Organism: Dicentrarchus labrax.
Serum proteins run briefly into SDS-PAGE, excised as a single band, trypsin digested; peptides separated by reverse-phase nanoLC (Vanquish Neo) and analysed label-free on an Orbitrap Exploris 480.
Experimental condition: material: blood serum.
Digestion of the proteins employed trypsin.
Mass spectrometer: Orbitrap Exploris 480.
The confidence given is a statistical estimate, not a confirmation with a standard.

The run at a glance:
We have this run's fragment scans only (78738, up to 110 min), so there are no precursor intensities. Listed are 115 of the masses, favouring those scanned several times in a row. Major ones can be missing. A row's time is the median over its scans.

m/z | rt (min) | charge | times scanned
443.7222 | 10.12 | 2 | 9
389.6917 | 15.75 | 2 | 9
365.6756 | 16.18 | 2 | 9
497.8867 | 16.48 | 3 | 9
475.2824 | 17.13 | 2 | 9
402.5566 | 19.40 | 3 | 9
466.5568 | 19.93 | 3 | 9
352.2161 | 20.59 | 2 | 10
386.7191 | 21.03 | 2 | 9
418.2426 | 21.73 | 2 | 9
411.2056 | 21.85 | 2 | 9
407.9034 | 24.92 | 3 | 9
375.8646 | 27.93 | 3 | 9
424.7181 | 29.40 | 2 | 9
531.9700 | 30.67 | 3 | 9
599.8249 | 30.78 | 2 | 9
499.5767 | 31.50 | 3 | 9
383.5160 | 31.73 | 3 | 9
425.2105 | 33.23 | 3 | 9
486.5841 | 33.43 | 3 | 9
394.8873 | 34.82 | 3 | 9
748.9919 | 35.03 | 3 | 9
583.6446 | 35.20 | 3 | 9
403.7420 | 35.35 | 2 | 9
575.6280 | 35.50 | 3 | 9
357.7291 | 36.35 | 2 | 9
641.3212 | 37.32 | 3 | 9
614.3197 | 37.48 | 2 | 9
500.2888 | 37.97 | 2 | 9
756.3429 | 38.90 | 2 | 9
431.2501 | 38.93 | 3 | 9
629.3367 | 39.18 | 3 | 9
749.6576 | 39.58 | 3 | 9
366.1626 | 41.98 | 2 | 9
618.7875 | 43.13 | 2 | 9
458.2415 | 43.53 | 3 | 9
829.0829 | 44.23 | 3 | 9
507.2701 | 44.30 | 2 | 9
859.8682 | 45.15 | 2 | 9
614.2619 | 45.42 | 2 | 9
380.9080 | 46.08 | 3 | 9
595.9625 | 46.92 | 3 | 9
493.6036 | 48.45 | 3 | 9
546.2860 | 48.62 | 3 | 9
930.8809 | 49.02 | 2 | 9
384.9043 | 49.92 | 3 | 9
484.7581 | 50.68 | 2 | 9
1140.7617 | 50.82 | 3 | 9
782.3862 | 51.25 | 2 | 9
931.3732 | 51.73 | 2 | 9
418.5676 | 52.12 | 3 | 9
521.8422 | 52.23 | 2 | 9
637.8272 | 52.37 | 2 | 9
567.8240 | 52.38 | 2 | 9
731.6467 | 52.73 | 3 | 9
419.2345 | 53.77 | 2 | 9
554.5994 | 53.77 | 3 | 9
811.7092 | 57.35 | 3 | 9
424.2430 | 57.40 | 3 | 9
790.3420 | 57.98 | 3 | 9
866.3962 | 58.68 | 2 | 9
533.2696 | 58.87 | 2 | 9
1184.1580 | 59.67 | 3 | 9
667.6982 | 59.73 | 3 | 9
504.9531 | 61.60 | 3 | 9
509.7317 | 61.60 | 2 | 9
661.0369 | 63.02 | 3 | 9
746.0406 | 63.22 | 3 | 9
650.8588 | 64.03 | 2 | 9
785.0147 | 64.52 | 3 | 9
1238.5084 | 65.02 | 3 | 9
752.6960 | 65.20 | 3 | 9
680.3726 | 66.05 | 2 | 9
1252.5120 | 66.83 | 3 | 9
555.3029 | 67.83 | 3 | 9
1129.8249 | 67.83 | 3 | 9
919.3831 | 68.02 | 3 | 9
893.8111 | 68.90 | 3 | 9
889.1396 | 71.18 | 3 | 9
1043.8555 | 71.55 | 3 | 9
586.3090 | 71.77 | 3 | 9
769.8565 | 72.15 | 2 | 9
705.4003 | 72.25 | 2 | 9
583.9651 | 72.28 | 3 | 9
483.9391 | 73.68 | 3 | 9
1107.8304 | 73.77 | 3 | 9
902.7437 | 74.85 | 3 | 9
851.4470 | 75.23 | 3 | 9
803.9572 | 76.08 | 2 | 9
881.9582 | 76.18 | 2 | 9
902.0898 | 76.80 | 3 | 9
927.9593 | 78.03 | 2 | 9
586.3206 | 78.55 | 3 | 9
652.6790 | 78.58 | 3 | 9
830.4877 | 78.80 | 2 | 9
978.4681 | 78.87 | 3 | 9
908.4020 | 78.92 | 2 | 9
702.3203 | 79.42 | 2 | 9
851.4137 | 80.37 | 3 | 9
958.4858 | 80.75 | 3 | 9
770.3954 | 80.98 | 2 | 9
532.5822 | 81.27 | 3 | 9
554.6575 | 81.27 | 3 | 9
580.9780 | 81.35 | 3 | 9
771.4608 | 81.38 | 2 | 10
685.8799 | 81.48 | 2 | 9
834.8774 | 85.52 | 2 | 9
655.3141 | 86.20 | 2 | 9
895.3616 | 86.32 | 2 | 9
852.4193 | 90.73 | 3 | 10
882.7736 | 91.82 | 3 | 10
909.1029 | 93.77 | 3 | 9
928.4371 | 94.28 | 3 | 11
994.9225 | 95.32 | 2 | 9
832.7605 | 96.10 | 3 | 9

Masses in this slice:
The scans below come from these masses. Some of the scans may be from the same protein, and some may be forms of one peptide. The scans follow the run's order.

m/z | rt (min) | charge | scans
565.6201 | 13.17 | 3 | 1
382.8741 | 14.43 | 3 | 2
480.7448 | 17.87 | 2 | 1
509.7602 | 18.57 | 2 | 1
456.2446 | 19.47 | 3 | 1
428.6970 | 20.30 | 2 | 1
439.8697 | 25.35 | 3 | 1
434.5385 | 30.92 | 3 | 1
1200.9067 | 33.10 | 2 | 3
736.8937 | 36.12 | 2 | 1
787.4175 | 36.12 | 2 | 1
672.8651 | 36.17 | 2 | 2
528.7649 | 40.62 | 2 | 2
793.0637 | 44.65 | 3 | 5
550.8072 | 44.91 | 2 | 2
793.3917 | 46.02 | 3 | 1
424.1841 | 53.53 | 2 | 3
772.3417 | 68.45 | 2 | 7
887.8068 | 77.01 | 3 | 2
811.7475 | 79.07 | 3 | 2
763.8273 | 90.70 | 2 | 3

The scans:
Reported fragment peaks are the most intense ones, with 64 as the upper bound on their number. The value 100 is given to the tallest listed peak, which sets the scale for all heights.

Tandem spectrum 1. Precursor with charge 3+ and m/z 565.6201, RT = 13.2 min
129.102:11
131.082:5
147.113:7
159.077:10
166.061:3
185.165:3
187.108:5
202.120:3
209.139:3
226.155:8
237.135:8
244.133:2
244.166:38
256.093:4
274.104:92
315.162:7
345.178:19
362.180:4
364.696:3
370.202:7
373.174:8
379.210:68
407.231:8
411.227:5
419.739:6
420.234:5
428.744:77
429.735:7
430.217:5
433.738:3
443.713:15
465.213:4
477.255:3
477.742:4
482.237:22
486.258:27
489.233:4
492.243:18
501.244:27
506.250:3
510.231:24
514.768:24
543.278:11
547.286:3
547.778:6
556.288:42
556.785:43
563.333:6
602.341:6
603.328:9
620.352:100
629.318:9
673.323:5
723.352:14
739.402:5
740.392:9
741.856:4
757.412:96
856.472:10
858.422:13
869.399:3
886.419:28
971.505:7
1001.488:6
Peptide matches:
1. VLHHDHSQTQSLHR [tentative, 60%]
Protein: Ig-like domain-containing protein (A0A8P4G3R1), if the peptide is right
Peak assignments: 185.165 is a_2 | 547.286 is y_9(2+) | 673.323 is y_11(2+) | 741.856 is y_12(2+)

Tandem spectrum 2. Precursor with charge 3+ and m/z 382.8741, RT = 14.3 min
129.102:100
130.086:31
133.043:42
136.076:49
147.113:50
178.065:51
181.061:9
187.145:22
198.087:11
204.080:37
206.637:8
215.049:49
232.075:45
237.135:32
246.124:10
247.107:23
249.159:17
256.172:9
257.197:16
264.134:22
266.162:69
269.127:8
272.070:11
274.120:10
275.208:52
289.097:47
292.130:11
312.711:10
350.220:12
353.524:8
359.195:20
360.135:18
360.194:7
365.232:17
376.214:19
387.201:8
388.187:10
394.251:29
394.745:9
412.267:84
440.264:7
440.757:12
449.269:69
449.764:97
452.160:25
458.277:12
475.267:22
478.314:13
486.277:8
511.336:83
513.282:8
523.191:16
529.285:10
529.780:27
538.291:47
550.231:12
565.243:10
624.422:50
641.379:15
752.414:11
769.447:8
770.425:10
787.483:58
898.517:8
Peptide matches:
1. AC(+57.02)QYIVHKK [firm, 99%]
Protein: Beta-microseminoprotein (A0A8C4HUF0)
Peak assignments: 129.102 is y_1-H2O | 130.086 is y_1-NH3 | 133.043 is C(cam) immonium | 136.076 is Y immonium | 147.113 is y_1 | 204.080 is a_2 | 206.637 is y_3(2+) | 232.075 is b_2 | 237.135 is int VH | 256.172 is y_4(2+) | 257.197 is y_2-H2O | 264.134 is int QY-CO | 266.162 is int HK | 275.208 is y_2 | 289.097 is int C(+57.02)Q | 292.130 is int QY | 312.711 is y_5(2+) | 350.220 is int IVH | 359.195 is y_8(3+) | 360.135 is b_3 | 365.232 is int VHK | 394.251 is y_6(2+) | 412.267 is y_3 | 449.764 is y_7-NH3(2+) | 452.160 is int C(+57.02)QY | 458.277 is y_7(2+) | 478.314 is int IVHK | 511.336 is y_4 | 513.282 is int YIVH | 523.191 is b_4 | 529.780 is y_8-NH3(2+) | 538.291 is y_8(2+) | 565.243 is int C(+57.02)QYI | 624.422 is y_5 | 787.483 is y_6 | 898.517 is y_7-NH3

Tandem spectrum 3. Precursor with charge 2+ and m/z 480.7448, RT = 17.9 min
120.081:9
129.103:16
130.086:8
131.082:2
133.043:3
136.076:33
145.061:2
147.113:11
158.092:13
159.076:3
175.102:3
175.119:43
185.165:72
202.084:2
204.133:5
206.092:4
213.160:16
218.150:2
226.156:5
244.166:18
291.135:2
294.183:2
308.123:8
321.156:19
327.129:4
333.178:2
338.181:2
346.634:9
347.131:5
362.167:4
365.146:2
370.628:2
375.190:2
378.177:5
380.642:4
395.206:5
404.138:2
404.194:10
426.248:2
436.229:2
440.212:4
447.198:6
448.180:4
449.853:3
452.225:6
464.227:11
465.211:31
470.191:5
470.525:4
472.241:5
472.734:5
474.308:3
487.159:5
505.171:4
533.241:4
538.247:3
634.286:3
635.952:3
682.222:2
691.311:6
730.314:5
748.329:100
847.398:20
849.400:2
Peptide matches:
1. IVGGTEC(+57.02)PK [firm, 99%]
Protein: Coagulation factor VII (A0A8C4HAM2)
Peak assignments: 129.103 is y_1-H2O | 130.086 is y_1-NH3 | 131.082 is int GT-CO | 133.043 is C(cam) immonium | 147.113 is y_1 | 159.076 is int GT | 185.165 is a_2 | 213.160 is b_2 | 226.156 is y_2-H2O | 244.166 is y_2 | 404.194 is y_3 | 533.241 is y_4 | 634.286 is y_5 | 691.311 is y_6 | 730.314 is y_7-H2O | 748.329 is y_7 | 847.398 is y_8

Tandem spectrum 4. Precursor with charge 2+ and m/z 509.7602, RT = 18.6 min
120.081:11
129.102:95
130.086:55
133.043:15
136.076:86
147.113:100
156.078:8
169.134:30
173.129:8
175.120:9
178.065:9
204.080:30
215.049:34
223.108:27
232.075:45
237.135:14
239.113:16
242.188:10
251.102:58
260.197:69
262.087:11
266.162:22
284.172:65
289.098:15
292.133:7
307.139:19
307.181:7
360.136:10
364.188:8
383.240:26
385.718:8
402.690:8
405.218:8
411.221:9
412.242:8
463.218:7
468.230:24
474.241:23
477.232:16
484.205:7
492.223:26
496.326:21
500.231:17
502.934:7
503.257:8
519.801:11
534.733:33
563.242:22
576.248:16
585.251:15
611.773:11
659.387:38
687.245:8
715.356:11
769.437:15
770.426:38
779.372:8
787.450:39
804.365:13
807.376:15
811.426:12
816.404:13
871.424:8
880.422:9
Compared with scan 2, the neutral mass is about 128.09 Da lighter. Recurring here: that scan's b_2, b_3 and y_1. Moved by the same mass, divided by the ion's charge: that scan's y_3 to 284.172 (y_2 here), y_4 to 383.240 (y_3 here), y_5 to 496.326 (y_4 here), y_6 to 659.387 (y_5 here), y_8(2+) to 474.241 (y_7(2+) here).
Peptide matches:
1. AC(+57.02)QYIVHK [firm, 99%]
Protein: Beta-microseminoprotein (A0A8C4HUF0)
Peak assignments: 129.102 is y_1-H2O | 130.086 is y_1-NH3 | 133.043 is C(cam) immonium | 136.076 is Y immonium | 147.113 is y_1 | 204.080 is a_2 | 232.075 is b_2 | 237.135 is int VH | 266.162 is y_2-H2O | 284.172 is y_2 | 289.098 is int C(+57.02)Q | 360.136 is b_3 | 383.240 is y_3 | 385.718 is y_6-NH3(2+) | 474.241 is y_7(2+) | 496.326 is y_4 | 659.387 is y_5 | 770.426 is y_6-NH3 | 787.450 is y_6

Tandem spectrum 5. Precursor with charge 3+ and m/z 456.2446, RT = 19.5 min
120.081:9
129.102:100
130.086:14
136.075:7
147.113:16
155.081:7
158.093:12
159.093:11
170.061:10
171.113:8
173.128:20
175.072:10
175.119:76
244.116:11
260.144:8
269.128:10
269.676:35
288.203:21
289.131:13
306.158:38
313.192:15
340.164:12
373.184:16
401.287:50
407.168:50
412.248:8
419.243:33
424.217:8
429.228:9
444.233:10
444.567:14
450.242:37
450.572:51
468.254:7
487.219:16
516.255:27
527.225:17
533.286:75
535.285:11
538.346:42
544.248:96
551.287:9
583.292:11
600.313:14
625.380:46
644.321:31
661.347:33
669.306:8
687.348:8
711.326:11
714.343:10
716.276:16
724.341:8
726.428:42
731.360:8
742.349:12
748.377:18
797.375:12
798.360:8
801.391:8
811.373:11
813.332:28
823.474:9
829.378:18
Peptide matches:
1. RSENGPTSHLLR [firm, 99%]
Protein: Coagulation factor VII (A0A8C4HAM2)
Peak assignments: 155.081 is int GP | 158.093 is y_1-NH3 | 175.119 is y_1 | 244.116 is b_4(2+) | 269.676 is y_4(2+) | 288.203 is y_2 | 313.192 is y_5(2+) | 373.184 is b_3 | 401.287 is y_3 | 450.242 is p-H2O(3+) | 450.572 is p-NH3(3+) | 516.255 is a_5 | 527.225 is b_5-NH3 | 538.346 is y_4 | 544.248 is b_5 | 625.380 is y_5 | 724.341 is b_7-H2O | 726.428 is y_6 | 742.349 is b_7 | 811.373 is b_8-H2O | 823.474 is y_7 | 829.378 is b_8

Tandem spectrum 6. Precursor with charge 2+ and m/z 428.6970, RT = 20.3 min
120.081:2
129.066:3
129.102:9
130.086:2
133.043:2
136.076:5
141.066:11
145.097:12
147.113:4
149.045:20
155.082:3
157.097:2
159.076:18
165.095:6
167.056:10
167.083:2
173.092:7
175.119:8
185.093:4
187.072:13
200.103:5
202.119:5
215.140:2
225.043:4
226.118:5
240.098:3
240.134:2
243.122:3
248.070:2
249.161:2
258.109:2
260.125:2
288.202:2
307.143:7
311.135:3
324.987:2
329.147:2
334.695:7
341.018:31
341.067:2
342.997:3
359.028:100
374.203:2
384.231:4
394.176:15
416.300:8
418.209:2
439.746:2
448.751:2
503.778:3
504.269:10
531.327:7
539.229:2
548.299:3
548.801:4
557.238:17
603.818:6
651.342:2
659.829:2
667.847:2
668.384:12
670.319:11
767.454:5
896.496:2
Peptide matches:
1. GELYSC(+57.02)K [firm, 99%]
Protein: Ig-like domain-containing protein (A0A8P4G3R1)
Peak assignments: 129.102 is y_1-H2O | 130.086 is y_1-NH3 | 133.043 is C(cam) immonium | 136.076 is Y immonium | 147.113 is y_1 | 159.076 is a_2 | 187.072 is b_2 | 307.143 is y_2 | 394.176 is y_3 | 539.229 is y_4-H2O | 557.238 is y_4 | 670.319 is y_5

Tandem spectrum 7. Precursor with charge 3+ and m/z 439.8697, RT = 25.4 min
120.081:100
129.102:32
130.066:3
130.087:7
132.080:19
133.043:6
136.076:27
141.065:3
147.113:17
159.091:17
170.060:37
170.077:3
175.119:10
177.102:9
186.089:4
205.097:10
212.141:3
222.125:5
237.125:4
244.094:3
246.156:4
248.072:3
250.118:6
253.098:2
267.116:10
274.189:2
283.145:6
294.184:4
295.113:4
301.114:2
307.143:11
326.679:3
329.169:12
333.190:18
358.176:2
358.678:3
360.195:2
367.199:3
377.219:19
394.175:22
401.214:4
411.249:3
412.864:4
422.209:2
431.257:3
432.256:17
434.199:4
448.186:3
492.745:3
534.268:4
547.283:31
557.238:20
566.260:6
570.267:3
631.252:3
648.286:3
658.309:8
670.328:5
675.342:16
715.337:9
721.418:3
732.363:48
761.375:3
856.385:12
Against scan 6, the neutral mass is about 461.21 Da heavier. Shared peaks include scan 6's y_1, y_2, y_3, y_4 and y_5. Moved by the same mass: that scan's b_2 to 648.286 (b_5 here).
Peptide matches:
1. WM(+15.99)KGELYSC(+57.02)K [firm, 99%]
Protein: Ig-like domain-containing protein (A0A8P4G3R1)
Peak assignments: 129.102 is y_1-H2O | 130.087 is y_1-NH3 | 133.043 is C(cam) immonium | 136.076 is Y immonium | 147.113 is y_1 | 159.091 is W immonium | 307.143 is y_2 | 394.175 is y_3 | 434.199 is p-NH3(3+) | 492.745 is y_8(2+) | 557.238 is y_4 | 566.260 is y_9(2+) | 631.252 is b_5-NH3 | 648.286 is b_5 | 670.328 is y_5 | 856.385 is y_7

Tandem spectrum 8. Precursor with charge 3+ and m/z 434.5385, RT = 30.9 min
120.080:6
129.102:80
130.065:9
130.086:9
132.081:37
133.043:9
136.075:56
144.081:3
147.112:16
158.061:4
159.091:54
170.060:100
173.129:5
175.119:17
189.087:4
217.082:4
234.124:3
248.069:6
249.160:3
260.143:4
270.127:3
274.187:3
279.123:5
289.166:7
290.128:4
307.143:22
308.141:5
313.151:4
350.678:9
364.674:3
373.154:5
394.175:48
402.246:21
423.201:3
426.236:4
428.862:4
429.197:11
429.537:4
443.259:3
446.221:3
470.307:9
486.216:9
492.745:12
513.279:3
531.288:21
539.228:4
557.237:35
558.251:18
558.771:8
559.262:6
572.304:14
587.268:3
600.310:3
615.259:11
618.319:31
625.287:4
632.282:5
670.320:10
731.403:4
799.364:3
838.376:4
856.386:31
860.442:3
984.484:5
Relative to scan 7, this peptide measures about 15.99 Da lighter. Shared peaks include scan 7's y_1, y_2, y_3, y_4, y_5, y_7 and y_8(2+). Moved by the same mass: scan 7's b_5 to 632.282.
Peptide matches:
1. WMKGELYSC(+57.02)K [firm, 99%]
Protein: Ig-like domain-containing protein (A0A8P4G3R1)
Peak assignments: 129.102 is y_1-H2O | 130.086 is y_1-NH3 | 133.043 is C(cam) immonium | 136.075 is Y immonium | 147.112 is y_1 | 159.091 is W immonium | 248.069 is int SC(+57.02) | 260.143 is int MK | 279.123 is y_4(2+) | 290.128 is a_2 | 307.143 is y_2 | 364.674 is b_6-NH3(2+) | 394.175 is y_3 | 428.862 is p-NH3(3+) | 429.197 is b_3-NH3 | 446.221 is b_3 | 486.216 is b_4-NH3 | 492.745 is y_8(2+) | 539.228 is y_4-H2O | 557.237 is y_4 | 615.259 is b_5-NH3 | 632.282 is b_5 | 670.320 is y_5 | 799.364 is y_6 | 838.376 is y_7-H2O | 856.386 is y_7 | 984.484 is y_8
Likely interfering peptide: NSKIEISELNR/3 at m/z 434.90, with 175.119 is y_1 | 402.246 is y_3 | 443.259 is b_4 | 531.288 is y_4 | 572.304 is b_5 | 618.319 is y_5 | 731.403 is y_6 | 860.442 is y_7

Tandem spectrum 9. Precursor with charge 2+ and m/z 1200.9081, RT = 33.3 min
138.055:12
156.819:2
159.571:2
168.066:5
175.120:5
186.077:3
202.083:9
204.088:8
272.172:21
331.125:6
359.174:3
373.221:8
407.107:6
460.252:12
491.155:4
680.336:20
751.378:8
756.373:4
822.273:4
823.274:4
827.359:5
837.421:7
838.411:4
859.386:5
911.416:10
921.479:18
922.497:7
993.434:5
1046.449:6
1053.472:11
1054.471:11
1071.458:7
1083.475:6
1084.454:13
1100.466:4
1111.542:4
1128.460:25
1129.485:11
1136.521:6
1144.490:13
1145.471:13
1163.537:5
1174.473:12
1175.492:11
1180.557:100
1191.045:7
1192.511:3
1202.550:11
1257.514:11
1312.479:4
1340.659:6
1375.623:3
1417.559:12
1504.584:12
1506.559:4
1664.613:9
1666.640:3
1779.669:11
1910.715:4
Peptide matches:
1. NSEC(+57.02)MDC(+57.02)SC(+57.02)EGC(+57.02)C(+57.02)AGYSTPR [firm, 99%]
Protein: Beta-microseminoprotein (A0A8C4HUF0)
Peak assignments: 175.120 is y_1 | 202.083 is b_2 | 272.172 is y_2 | 331.125 is b_3 | 373.221 is y_3 | 407.107 is int C(+57.02)MD | 460.252 is y_4 | 491.155 is b_4 | 680.336 is y_6 | 751.378 is y_7 | 911.416 is y_8 | 1128.460 is y_10 | 1257.514 is y_11 | 1504.584 is y_13 | 1664.613 is y_14

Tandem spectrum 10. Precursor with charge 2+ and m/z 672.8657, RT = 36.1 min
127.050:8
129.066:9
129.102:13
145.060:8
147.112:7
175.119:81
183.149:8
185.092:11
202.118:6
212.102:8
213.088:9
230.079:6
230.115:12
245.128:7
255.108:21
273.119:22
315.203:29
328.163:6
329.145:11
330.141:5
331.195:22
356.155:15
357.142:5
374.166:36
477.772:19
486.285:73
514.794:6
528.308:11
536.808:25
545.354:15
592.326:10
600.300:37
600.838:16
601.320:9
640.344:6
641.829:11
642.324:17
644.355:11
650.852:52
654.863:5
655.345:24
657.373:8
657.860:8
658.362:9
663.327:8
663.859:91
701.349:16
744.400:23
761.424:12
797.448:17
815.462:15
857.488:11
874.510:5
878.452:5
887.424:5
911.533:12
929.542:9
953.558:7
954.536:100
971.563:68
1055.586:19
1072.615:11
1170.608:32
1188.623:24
Peptide matches:
1. GSQTPLSETLRR [firm, 99%]
Protein: Ig-like domain-containing protein (A0A8P4KJK4)
Peak assignments: 127.050 is b_2-H2O | 145.060 is b_2 | 175.119 is y_1 | 202.118 is int QT-CO | 212.102 is int QT-H2O | 230.115 is int QT | 245.128 is a_3 | 255.108 is b_3-H2O | 273.119 is b_3 | 356.155 is b_4-H2O | 357.142 is b_4-NH3 | 374.166 is b_4 | 477.772 is y_8-NH3(2+) | 486.285 is y_8(2+) | 536.808 is y_9(2+) | 545.354 is y_4 | 592.326 is y_10-NH3(2+) | 600.838 is y_10(2+) | 644.355 is y_11(2+) | 657.373 is y_5-NH3 | 663.859 is p-H2O(2+) | 744.400 is y_6-NH3 | 761.424 is y_6 | 857.488 is y_7-NH3 | 874.510 is y_7 | 953.558 is y_8-H2O | 954.536 is y_8-NH3 | 971.563 is y_8 | 1055.586 is y_9-NH3 | 1072.615 is y_9 | 1170.608 is b_11

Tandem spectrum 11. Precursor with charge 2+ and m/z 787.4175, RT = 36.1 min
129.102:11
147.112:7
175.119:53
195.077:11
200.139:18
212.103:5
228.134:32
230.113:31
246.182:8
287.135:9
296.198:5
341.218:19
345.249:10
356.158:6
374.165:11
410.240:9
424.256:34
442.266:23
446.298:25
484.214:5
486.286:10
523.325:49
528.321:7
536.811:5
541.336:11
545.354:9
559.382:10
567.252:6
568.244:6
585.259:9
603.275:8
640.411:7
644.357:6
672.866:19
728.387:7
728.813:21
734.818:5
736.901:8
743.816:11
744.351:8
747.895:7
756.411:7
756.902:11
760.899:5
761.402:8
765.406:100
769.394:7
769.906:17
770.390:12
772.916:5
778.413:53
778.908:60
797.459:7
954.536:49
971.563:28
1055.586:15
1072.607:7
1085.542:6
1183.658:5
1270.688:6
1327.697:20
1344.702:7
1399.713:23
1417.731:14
Relative to scan 10, this peptide measures about 229.10 Da heavier. Recurring here: that scan's y_1, y_4, y_8, y_8(2+), y_9, y_9(2+) and y_11(2+). Shifted by that mass: scan 10's b_2 to 374.165 (b_4 here), b_4 to 603.275 (b_6 here), b_11 to 1399.713 (b_13 here).
Peptide matches:
1. TQGSQTPLSETLRR [firm, 99%]
Protein: Ig-like domain-containing protein (A0A8P4KJK4)
Peak assignments: 175.119 is y_1 | 212.103 is b_2-H2O | 230.113 is b_2 | 287.135 is b_3 | 356.158 is b_4-H2O | 374.165 is b_4 | 484.214 is b_5-H2O | 486.286 is y_8(2+) | 528.321 is y_4-NH3 | 536.811 is y_9(2+) | 545.354 is y_4 | 585.259 is b_6-H2O | 603.275 is b_6 | 644.357 is y_11(2+) | 672.866 is y_12(2+) | 728.387 is y_13-NH3(2+) | 736.901 is y_13(2+) | 778.413 is p-H2O(2+) | 778.908 is p-NH3(2+) | 954.536 is y_8-NH3 | 971.563 is y_8 | 1055.586 is y_9-NH3 | 1072.607 is y_9 | 1183.658 is y_10-NH3 | 1270.688 is y_11-NH3 | 1327.697 is y_12-NH3 | 1344.702 is y_12 | 1399.713 is b_13

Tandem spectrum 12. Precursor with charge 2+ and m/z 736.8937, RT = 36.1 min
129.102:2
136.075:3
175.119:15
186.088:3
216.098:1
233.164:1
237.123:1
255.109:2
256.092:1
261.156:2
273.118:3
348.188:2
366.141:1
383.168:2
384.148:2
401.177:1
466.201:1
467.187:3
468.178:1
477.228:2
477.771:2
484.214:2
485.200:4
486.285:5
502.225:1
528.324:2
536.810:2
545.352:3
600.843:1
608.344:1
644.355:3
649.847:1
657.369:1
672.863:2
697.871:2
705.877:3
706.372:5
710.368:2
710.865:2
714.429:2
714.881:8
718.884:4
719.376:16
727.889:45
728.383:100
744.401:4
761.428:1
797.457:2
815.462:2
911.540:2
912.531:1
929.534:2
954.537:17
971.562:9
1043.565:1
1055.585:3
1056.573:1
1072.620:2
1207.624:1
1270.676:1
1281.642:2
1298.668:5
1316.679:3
Relative to scan 11, this peptide measures about 101.05 Da lighter. Recurring here: that scan's y_1, y_4, y_8, y_8(2+), y_9, y_9(2+), y_11(2+) and y_12(2+). Moved by the same mass: scan 11's b_3 to 186.088 (b_2 here), b_4 to 273.118 (b_3 here), b_6 to 502.225 (b_5 here), b_13 to 1298.668 (b_12 here).
Peptide matches:
1. QGSQTPLSETLRR [firm, 99%]
Protein: Ig-like domain-containing protein (A0A8P4KJK4)
Peak assignments: 175.119 is y_1 | 186.088 is b_2 | 216.098 is int SQ | 255.109 is b_3-H2O | 256.092 is b_3-NH3 | 273.118 is b_3 | 383.168 is b_4-H2O | 384.148 is b_4-NH3 | 401.177 is b_4 | 477.771 is y_8-NH3(2+) | 484.214 is b_5-H2O | 485.200 is b_5-NH3 | 486.285 is y_8(2+) | 502.225 is b_5 | 528.324 is y_4-NH3 | 536.810 is y_9(2+) | 545.352 is y_4 | 600.843 is y_10(2+) | 644.355 is y_11(2+) | 649.847 is b_12(2+) | 657.369 is y_5-NH3 | 672.863 is y_12(2+) | 727.889 is p-H2O(2+) | 728.383 is p-NH3(2+) | 744.401 is y_6-NH3 | 761.428 is y_6 | 954.537 is y_8-NH3 | 971.562 is y_8 | 1055.585 is y_9-NH3 | 1072.620 is y_9 | 1270.676 is y_11-NH3 | 1281.642 is b_12-NH3 | 1298.668 is b_12

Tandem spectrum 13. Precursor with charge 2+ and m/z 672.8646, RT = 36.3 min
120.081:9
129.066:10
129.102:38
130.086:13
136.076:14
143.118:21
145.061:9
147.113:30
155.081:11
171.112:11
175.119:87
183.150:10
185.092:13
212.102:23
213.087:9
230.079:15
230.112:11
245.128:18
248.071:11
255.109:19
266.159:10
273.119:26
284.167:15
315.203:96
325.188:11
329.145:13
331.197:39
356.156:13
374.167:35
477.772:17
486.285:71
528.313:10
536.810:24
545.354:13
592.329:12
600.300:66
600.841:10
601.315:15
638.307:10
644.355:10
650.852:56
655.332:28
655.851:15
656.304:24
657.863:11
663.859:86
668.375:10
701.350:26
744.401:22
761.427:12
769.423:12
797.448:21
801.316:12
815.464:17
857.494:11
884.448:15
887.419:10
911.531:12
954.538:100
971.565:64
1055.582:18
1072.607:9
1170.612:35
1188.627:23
Same precursor as scan 10 and at about the same time. Recurring here: that scan's y_4, y_6, y_8, y_8(2+), y_9, y_9(2+), y_10(2+) and y_11(2+).
Peptide matches:
1. GSQTPLSETLRR [firm, 99%]
Protein: Ig-like domain-containing protein (A0A8P4KJK4)
Peak assignments: 145.061 is b_2 | 175.119 is y_1 | 212.102 is int QT-H2O | 230.112 is int QT | 245.128 is a_3 | 255.109 is b_3-H2O | 273.119 is b_3 | 356.156 is b_4-H2O | 374.167 is b_4 | 477.772 is y_8-NH3(2+) | 486.285 is y_8(2+) | 536.810 is y_9(2+) | 545.354 is y_4 | 592.329 is y_10-NH3(2+) | 600.841 is y_10(2+) | 644.355 is y_11(2+) | 663.859 is p-H2O(2+) | 744.401 is y_6-NH3 | 761.427 is y_6 | 954.538 is y_8-NH3 | 971.565 is y_8 | 1055.582 is y_9-NH3 | 1072.607 is y_9 | 1170.612 is b_11

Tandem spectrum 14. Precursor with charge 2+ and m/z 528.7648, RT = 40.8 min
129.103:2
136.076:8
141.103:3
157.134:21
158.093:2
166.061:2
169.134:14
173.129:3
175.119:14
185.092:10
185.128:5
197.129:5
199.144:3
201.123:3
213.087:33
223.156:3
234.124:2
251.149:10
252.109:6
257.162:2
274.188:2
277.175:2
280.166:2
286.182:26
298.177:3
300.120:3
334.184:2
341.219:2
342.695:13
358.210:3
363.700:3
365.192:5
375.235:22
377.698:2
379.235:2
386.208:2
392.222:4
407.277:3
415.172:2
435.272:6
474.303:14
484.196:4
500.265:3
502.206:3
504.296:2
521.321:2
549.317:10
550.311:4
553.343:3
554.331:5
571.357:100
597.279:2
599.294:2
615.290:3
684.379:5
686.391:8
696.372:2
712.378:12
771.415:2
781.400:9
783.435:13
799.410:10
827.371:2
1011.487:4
Peptide matches: no confident match

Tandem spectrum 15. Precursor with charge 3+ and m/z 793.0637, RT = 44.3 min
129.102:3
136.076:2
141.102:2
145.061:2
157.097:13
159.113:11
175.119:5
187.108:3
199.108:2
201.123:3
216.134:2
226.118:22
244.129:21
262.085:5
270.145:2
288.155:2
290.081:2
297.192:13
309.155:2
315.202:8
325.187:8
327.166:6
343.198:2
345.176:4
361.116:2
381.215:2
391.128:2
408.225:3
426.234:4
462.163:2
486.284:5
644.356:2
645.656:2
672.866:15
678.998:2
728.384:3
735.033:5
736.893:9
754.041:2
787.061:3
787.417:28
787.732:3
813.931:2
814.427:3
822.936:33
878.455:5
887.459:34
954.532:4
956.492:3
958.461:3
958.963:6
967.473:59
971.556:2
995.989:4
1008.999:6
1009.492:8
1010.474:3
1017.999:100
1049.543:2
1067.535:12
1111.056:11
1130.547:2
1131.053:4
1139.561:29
Compared with scan 11, the neutral mass is about 803.35 Da heavier. Shared peaks include that scan's y_1, y_8, y_8(2+), y_11(2+), y_12(2+) and y_13(2+).
Peptide matches:
1. VGSVTC(+57.02)EATQGSQTPLSETLRR [firm, 99%]
Protein: Ig-like domain-containing protein (A0A8P4KJK4)
Peak assignments: 129.102 is a_2 | 145.061 is int GS | 157.097 is b_2 | 159.113 is int SV-CO | 175.119 is y_1 | 187.108 is int SV | 199.108 is int TP | 201.123 is int VT | 216.134 is a_3 | 226.118 is b_3-H2O | 244.129 is b_3 | 262.085 is int TC(+57.02) | 270.145 is int SVT-H2O | 288.155 is int SVT | 290.081 is int C(+57.02)E | 309.155 is int QTP-H2O | 315.202 is a_4 | 325.187 is b_4-H2O | 327.166 is int QTP | 343.198 is b_4 | 345.176 is int GSVT | 361.116 is int C(+57.02)EA | 381.215 is y_6(2+) | 391.128 is int TC(+57.02)E | 426.234 is b_5-H2O | 462.163 is int TC(+57.02)EA | 486.284 is y_8(2+) | 644.356 is y_11(2+) | 672.866 is y_12(2+) | 728.384 is y_13-NH3(2+) | 736.893 is y_13(2+) | 787.061 is p-H2O(3+) | 787.417 is y_14(2+) | 813.931 is y_15-H2O(2+) | 814.427 is y_15-NH3(2+) | 822.936 is y_15(2+) | 878.455 is y_16-H2O(2+) | 887.459 is y_16(2+) | 954.532 is y_8-NH3 | 958.461 is y_17-H2O(2+) | 958.963 is y_17-NH3(2+) | 967.473 is y_17(2+) | 971.556 is y_8 | 1008.999 is y_18-H2O(2+) | 1009.492 is y_18-NH3(2+) | 1017.999 is y_18(2+) | 1067.535 is y_19(2+) | 1111.056 is y_20(2+) | 1130.547 is y_21-H2O(2+) | 1131.053 is y_21-NH3(2+) | 1139.561 is y_21(2+)

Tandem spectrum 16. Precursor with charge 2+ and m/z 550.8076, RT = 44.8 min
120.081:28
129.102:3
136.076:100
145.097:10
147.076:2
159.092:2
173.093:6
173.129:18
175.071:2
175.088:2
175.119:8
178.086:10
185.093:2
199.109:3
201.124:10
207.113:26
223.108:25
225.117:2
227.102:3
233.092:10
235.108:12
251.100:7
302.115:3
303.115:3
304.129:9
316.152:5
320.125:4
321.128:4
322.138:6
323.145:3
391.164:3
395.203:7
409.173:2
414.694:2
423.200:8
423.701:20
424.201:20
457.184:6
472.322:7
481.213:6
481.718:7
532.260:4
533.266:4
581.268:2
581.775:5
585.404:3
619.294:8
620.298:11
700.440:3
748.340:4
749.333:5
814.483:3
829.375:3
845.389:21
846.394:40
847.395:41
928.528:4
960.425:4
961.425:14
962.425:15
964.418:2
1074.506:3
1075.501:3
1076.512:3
Peptide matches:
1. TANNDIALLR [good, 90%]
Protein: Coagulation factor VII (A0A8C4HAM2)
Peak assignments: 145.097 is a_2 | 173.093 is b_2 | 175.119 is y_1 | 472.322 is y_4 | 585.404 is y_5 | 700.440 is y_6 | 814.483 is y_7 | 928.528 is y_8

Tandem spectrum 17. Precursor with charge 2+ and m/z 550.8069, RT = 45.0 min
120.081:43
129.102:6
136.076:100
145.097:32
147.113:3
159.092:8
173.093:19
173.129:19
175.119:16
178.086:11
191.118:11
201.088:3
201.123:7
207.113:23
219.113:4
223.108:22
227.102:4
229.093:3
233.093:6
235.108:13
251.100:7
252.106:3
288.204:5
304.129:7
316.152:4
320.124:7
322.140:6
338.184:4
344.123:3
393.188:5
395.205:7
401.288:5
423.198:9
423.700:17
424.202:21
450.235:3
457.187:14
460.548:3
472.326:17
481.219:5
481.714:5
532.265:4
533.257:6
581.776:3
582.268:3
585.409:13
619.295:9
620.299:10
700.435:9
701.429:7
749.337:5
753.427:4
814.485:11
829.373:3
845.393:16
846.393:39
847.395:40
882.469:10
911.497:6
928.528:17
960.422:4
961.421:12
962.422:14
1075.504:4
Same precursor as scan 16 and at about the same time. Recurring here: scan 16's b_2, y_1, y_4, y_5, y_6, y_7 and y_8.
Peptide matches:
1. TANNDIALLR [firm, 99%]
Protein: Coagulation factor VII (A0A8C4HAM2)
Peak assignments: 145.097 is a_2 | 173.093 is b_2 | 175.119 is y_1 | 288.204 is y_2 | 401.288 is y_3 | 472.326 is y_4 | 585.409 is y_5 | 700.435 is y_6 | 814.485 is y_7 | 911.497 is y_8-NH3 | 928.528 is y_8

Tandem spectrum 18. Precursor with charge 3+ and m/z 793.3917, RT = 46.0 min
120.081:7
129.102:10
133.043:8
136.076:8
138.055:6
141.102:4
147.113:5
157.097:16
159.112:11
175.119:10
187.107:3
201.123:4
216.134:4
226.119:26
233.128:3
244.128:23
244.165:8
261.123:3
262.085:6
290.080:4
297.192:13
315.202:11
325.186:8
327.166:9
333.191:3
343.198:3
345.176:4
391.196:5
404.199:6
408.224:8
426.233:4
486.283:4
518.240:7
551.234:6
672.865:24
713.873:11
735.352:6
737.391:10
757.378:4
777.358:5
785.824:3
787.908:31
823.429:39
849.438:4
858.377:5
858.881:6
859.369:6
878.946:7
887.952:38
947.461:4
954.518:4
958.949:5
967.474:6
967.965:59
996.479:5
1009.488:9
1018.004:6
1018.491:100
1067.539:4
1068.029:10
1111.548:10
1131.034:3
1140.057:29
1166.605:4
Relative to scan 15, the neutral mass is about 0.98 Da heavier. Shared peaks include that scan's b_2, b_3, b_4, y_1, y_8(2+) and y_12(2+). Shifted by that mass, divided by the ion's charge: scan 15's y_13(2+) to 737.391, y_14(2+) to 787.908, y_15(2+) to 823.429, y_16(2+) to 887.952, y_17(2+) to 967.965.
Peptide matches:
1. VGSVTC(+57.02)EATQ(+0.98)GSQTPLSETLRR [good, 95%]
Protein: Ig-like domain-containing protein (A0A8P4KJK4)
Peak assignments: 129.102 is a_2 | 133.043 is C(cam) immonium | 157.097 is b_2 | 159.112 is int SV-CO | 175.119 is y_1 | 187.107 is int SV | 201.123 is int VT | 216.134 is a_3 | 226.119 is b_3-H2O | 244.128 is b_3 | 262.085 is int TC(+57.02) | 290.080 is int C(+57.02)E | 315.202 is a_4 | 325.186 is b_4-H2O | 327.166 is int QTP | 343.198 is b_4 | 345.176 is int GSVT | 426.233 is b_5-H2O | 486.283 is y_8(2+) | 672.865 is y_12(2+) | 737.391 is y_13(2+) | 787.908 is y_14(2+) | 823.429 is y_15(2+) | 878.946 is y_16-H2O(2+) | 887.952 is y_16(2+) | 958.949 is y_17-H2O(2+) | 967.965 is y_17(2+) | 1009.488 is y_18-H2O(2+) | 1018.491 is y_18(2+) | 1068.029 is y_19(2+) | 1111.548 is y_20(2+) | 1131.034 is y_21-H2O(2+) | 1140.057 is y_21(2+)

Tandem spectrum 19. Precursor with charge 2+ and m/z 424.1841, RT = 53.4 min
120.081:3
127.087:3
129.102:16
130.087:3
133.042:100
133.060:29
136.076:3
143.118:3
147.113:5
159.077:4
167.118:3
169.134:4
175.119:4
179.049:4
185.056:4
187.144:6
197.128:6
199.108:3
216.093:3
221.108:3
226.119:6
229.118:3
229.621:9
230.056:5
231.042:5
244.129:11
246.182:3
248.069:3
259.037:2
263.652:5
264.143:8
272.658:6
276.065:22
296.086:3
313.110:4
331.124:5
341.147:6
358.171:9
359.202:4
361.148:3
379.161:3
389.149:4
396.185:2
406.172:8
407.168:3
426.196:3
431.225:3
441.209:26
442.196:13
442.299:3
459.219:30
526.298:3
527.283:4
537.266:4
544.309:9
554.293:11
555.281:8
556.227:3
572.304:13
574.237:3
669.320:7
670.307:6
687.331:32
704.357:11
Peptide matches: no reliable match

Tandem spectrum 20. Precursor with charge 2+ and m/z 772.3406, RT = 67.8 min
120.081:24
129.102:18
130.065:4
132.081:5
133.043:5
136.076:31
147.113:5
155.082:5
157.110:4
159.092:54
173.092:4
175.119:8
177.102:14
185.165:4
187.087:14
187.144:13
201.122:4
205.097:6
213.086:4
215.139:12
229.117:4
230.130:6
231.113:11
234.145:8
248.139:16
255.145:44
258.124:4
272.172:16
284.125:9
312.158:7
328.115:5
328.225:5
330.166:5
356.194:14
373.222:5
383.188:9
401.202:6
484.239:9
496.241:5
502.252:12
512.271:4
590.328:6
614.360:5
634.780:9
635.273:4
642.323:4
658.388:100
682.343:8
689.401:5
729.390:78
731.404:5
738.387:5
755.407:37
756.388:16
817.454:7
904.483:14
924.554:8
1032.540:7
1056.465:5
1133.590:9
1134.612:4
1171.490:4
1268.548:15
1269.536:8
Peptide matches:
1. QFPDDC(+57.02)VSVFDSK [good, 90%]
Protein: Beta-microseminoprotein (A0A8C4HUF0)
Peak assignments: 120.081 is F immonium | 129.102 is y_1-H2O | 133.043 is C(cam) immonium | 147.113 is y_1 | 234.145 is y_2 | 248.139 is a_2 | 258.124 is b_2-H2O | 496.241 is y_4 | 634.780 is y_11(2+) | 682.343 is y_6 | 1056.465 is y_9 | 1171.490 is y_10 | 1268.548 is y_11

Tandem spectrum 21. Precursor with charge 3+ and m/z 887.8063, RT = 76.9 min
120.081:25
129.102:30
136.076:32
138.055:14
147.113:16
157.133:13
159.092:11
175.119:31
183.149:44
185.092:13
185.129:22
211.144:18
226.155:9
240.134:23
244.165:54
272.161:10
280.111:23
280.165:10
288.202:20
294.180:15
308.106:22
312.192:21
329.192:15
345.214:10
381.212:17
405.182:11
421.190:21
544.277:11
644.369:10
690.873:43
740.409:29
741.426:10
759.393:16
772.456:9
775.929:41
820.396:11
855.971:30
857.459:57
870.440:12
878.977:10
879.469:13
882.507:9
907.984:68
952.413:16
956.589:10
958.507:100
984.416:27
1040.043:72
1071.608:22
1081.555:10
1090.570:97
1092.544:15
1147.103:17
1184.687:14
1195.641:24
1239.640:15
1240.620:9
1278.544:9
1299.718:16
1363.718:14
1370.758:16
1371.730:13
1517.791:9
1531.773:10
Peptide matches:
1. LASPITYTTYAVPAC(+57.02)LPTRPLAER [firm, 99%]
Protein: Coagulation factor VII (A0A8C4HAM2)
Peak assignments: 136.076 is Y immonium | 157.133 is a_2 | 175.119 is y_1 | 183.149 is int PI-CO | 185.092 is int SP | 185.129 is b_2 | 211.144 is int PI | 244.165 is a_3 | 272.161 is b_3 | 294.180 is int PIT-H2O | 312.192 is int PIT | 690.873 is y_12(2+) | 740.409 is y_13(2+) | 775.929 is y_14(2+) | 857.459 is y_15(2+) | 907.984 is y_16(2+) | 958.507 is y_17(2+) | 1040.043 is y_18(2+) | 1081.555 is y_19-H2O(2+) | 1090.570 is y_19(2+) | 1147.103 is y_20(2+) | 1195.641 is y_21(2+) | 1363.718 is y_12-NH3
Likely interfering peptide: ASVM(+15.99)ADIDALKADITPK/2 at m/z 887.97, with 147.113 is y_1 | 345.214 is y_3 | 405.182 is b_4 | 772.456 is y_7 | 1071.608 is y_10 | 1184.687 is y_11 | 1299.718 is y_12 | 1370.758 is y_13 | 1517.791 is y_14 | 1531.773 is b_15

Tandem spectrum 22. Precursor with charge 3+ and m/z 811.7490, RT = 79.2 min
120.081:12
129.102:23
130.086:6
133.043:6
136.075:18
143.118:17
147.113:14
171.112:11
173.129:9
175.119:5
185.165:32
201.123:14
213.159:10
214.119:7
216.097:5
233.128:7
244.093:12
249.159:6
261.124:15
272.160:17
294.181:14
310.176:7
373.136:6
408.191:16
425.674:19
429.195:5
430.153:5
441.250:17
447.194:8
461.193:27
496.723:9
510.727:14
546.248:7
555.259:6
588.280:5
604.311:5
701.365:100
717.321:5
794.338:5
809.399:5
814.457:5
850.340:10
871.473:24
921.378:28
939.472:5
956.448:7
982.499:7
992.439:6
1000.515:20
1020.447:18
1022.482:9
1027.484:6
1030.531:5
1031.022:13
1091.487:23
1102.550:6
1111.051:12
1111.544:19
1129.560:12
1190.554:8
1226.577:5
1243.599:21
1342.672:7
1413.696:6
Peptide matches:
1. IVGGTEC(+57.02)PKGEC(+57.02)PWQVLLVYK [good, 90%]
Protein: Coagulation factor VII (A0A8C4HAM2)
Peak assignments: 129.102 is y_1-H2O | 130.086 is y_1-NH3 | 133.043 is C(cam) immonium | 136.075 is Y immonium | 147.113 is y_1 | 185.165 is a_2 | 213.159 is b_2 | 310.176 is y_2 | 717.321 is b_7 | 956.448 is b_17(2+)
Likely interfering peptide: C(+57.02)KGLEM(+15.99)DAVAVNEEGIPYFFK/3 at m/z 811.72, with 294.181 is y_2 | 441.250 is y_3 | 588.280 is b_5 | 604.311 is y_4 | 701.365 is y_5 | 850.340 is b_7 | 871.473 is y_7 | 921.378 is b_8 | 1000.515 is y_8 | 1020.447 is b_9 | 1091.487 is b_10 | 1129.560 is y_9 | 1190.554 is b_11 | 1243.599 is y_10 | 1342.672 is y_11 | 1413.696 is y_12

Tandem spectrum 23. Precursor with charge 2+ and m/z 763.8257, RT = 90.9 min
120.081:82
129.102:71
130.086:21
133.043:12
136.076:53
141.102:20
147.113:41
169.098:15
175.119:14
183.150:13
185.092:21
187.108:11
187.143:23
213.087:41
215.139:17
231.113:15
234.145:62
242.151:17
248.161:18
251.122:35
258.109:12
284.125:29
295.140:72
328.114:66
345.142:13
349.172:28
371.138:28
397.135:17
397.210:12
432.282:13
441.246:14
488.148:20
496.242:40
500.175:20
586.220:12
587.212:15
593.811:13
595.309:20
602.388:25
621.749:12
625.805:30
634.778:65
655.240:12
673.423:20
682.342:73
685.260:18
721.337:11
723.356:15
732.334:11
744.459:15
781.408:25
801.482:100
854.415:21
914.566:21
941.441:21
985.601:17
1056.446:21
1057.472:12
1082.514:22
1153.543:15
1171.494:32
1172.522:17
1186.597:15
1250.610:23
Against scan 20, the neutral mass is about 17.03 Da lighter. Shared peaks include scan 20's y_1, y_2, y_4, y_6, y_10 and y_11(2+).
Peptide matches:
1. (-17.03)-QFPDDC(+57.02)VSVFDSK [firm, 99%]
Protein: Beta-microseminoprotein (A0A8C4HUF0)
Peak assignments: 120.081 is F immonium | 129.102 is y_1-H2O | 130.086 is y_1-NH3 | 133.043 is C(cam) immonium | 147.113 is y_1 | 231.113 is a_2 | 234.145 is y_2 | 328.114 is int PDD | 349.172 is y_3 | 488.148 is int PDDC(+57.02) | 496.242 is y_4 | 586.220 is b_5 | 587.212 is int PDDC(+57.02)V | 595.309 is y_5 | 634.778 is y_11(2+) | 682.342 is y_6 | 781.408 is y_7 | 941.441 is y_8 | 1171.494 is y_10

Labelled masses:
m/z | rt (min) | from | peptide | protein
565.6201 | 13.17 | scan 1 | VLHHDHSQTQSLHR (uncertain) | Ig-like domain-containing protein (A0A8P4G3R1), if the peptide is right
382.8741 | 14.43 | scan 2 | AC(+57.02)QYIVHKK | Beta-microseminoprotein (A0A8C4HUF0)
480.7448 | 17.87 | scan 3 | IVGGTEC(+57.02)PK | Coagulation factor VII (A0A8C4HAM2)
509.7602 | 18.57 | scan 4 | AC(+57.02)QYIVHK | Beta-microseminoprotein (A0A8C4HUF0)
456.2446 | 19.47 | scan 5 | RSENGPTSHLLR | Coagulation factor VII (A0A8C4HAM2)
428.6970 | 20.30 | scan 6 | GELYSC(+57.02)K | Ig-like domain-containing protein (A0A8P4G3R1)
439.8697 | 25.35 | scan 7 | WM(+15.99)KGELYSC(+57.02)K | Ig-like domain-containing protein (A0A8P4G3R1)
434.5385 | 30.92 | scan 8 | WMKGELYSC(+57.02)K | Ig-like domain-containing protein (A0A8P4G3R1)
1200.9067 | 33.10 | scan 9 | NSEC(+57.02)MDC(+57.02)SC(+57.02)EGC(+57.02)C(+57.02)AGYSTPR | Beta-microseminoprotein (A0A8C4HUF0)
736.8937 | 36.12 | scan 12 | QGSQTPLSETLRR | Ig-like domain-containing protein (A0A8P4KJK4)
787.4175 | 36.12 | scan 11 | TQGSQTPLSETLRR | Ig-like domain-containing protein (A0A8P4KJK4)
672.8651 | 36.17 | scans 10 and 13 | GSQTPLSETLRR | Ig-like domain-containing protein (A0A8P4KJK4)
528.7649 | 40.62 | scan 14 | unlabelled | -
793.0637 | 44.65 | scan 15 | VGSVTC(+57.02)EATQGSQTPLSETLRR | Ig-like domain-containing protein (A0A8P4KJK4)
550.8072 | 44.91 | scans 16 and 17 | TANNDIALLR | Coagulation factor VII (A0A8C4HAM2)
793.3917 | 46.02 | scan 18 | VGSVTC(+57.02)EATQ(+0.98)GSQTPLSETLRR | Ig-like domain-containing protein (A0A8P4KJK4)
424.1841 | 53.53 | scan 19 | unlabelled | -
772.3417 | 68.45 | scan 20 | QFPDDC(+57.02)VSVFDSK | Beta-microseminoprotein (A0A8C4HUF0)
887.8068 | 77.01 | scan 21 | LASPITYTTYAVPAC(+57.02)LPTRPLAER | Coagulation factor VII (A0A8C4HAM2)
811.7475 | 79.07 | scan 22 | IVGGTEC(+57.02)PKGEC(+57.02)PWQVLLVYK | Coagulation factor VII (A0A8C4HAM2)
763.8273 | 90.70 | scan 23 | (-17.03)-QFPDDC(+57.02)VSVFDSK | Beta-microseminoprotein (A0A8C4HUF0)

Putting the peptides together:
- Scans 2, 4, 9, 20 and 23: 4 peptides of Beta-microseminoprotein (A0A8C4HUF0). These scans cover residues 50-91 of its 106 residues.
- Scans 3, 5, 16, 17, 21 and 22: 5 peptides of Coagulation factor VII (A0A8C4HAM2). These scans cover residues 229-249, 313-346 and 362-373 of its 499 residues.
- Scans 6, 7 and 8: 2 peptides of Ig-like domain-containing protein (A0A8P4G3R1). These scans cover residues 212-221 of its 240 residues. Scan 1 may belong here too.
- Scans 10, 11, 12, 13, 15 and 18: 4 peptides of Ig-like domain-containing protein (A0A8P4KJK4). These scans cover residues 99-120 of its 126 residues.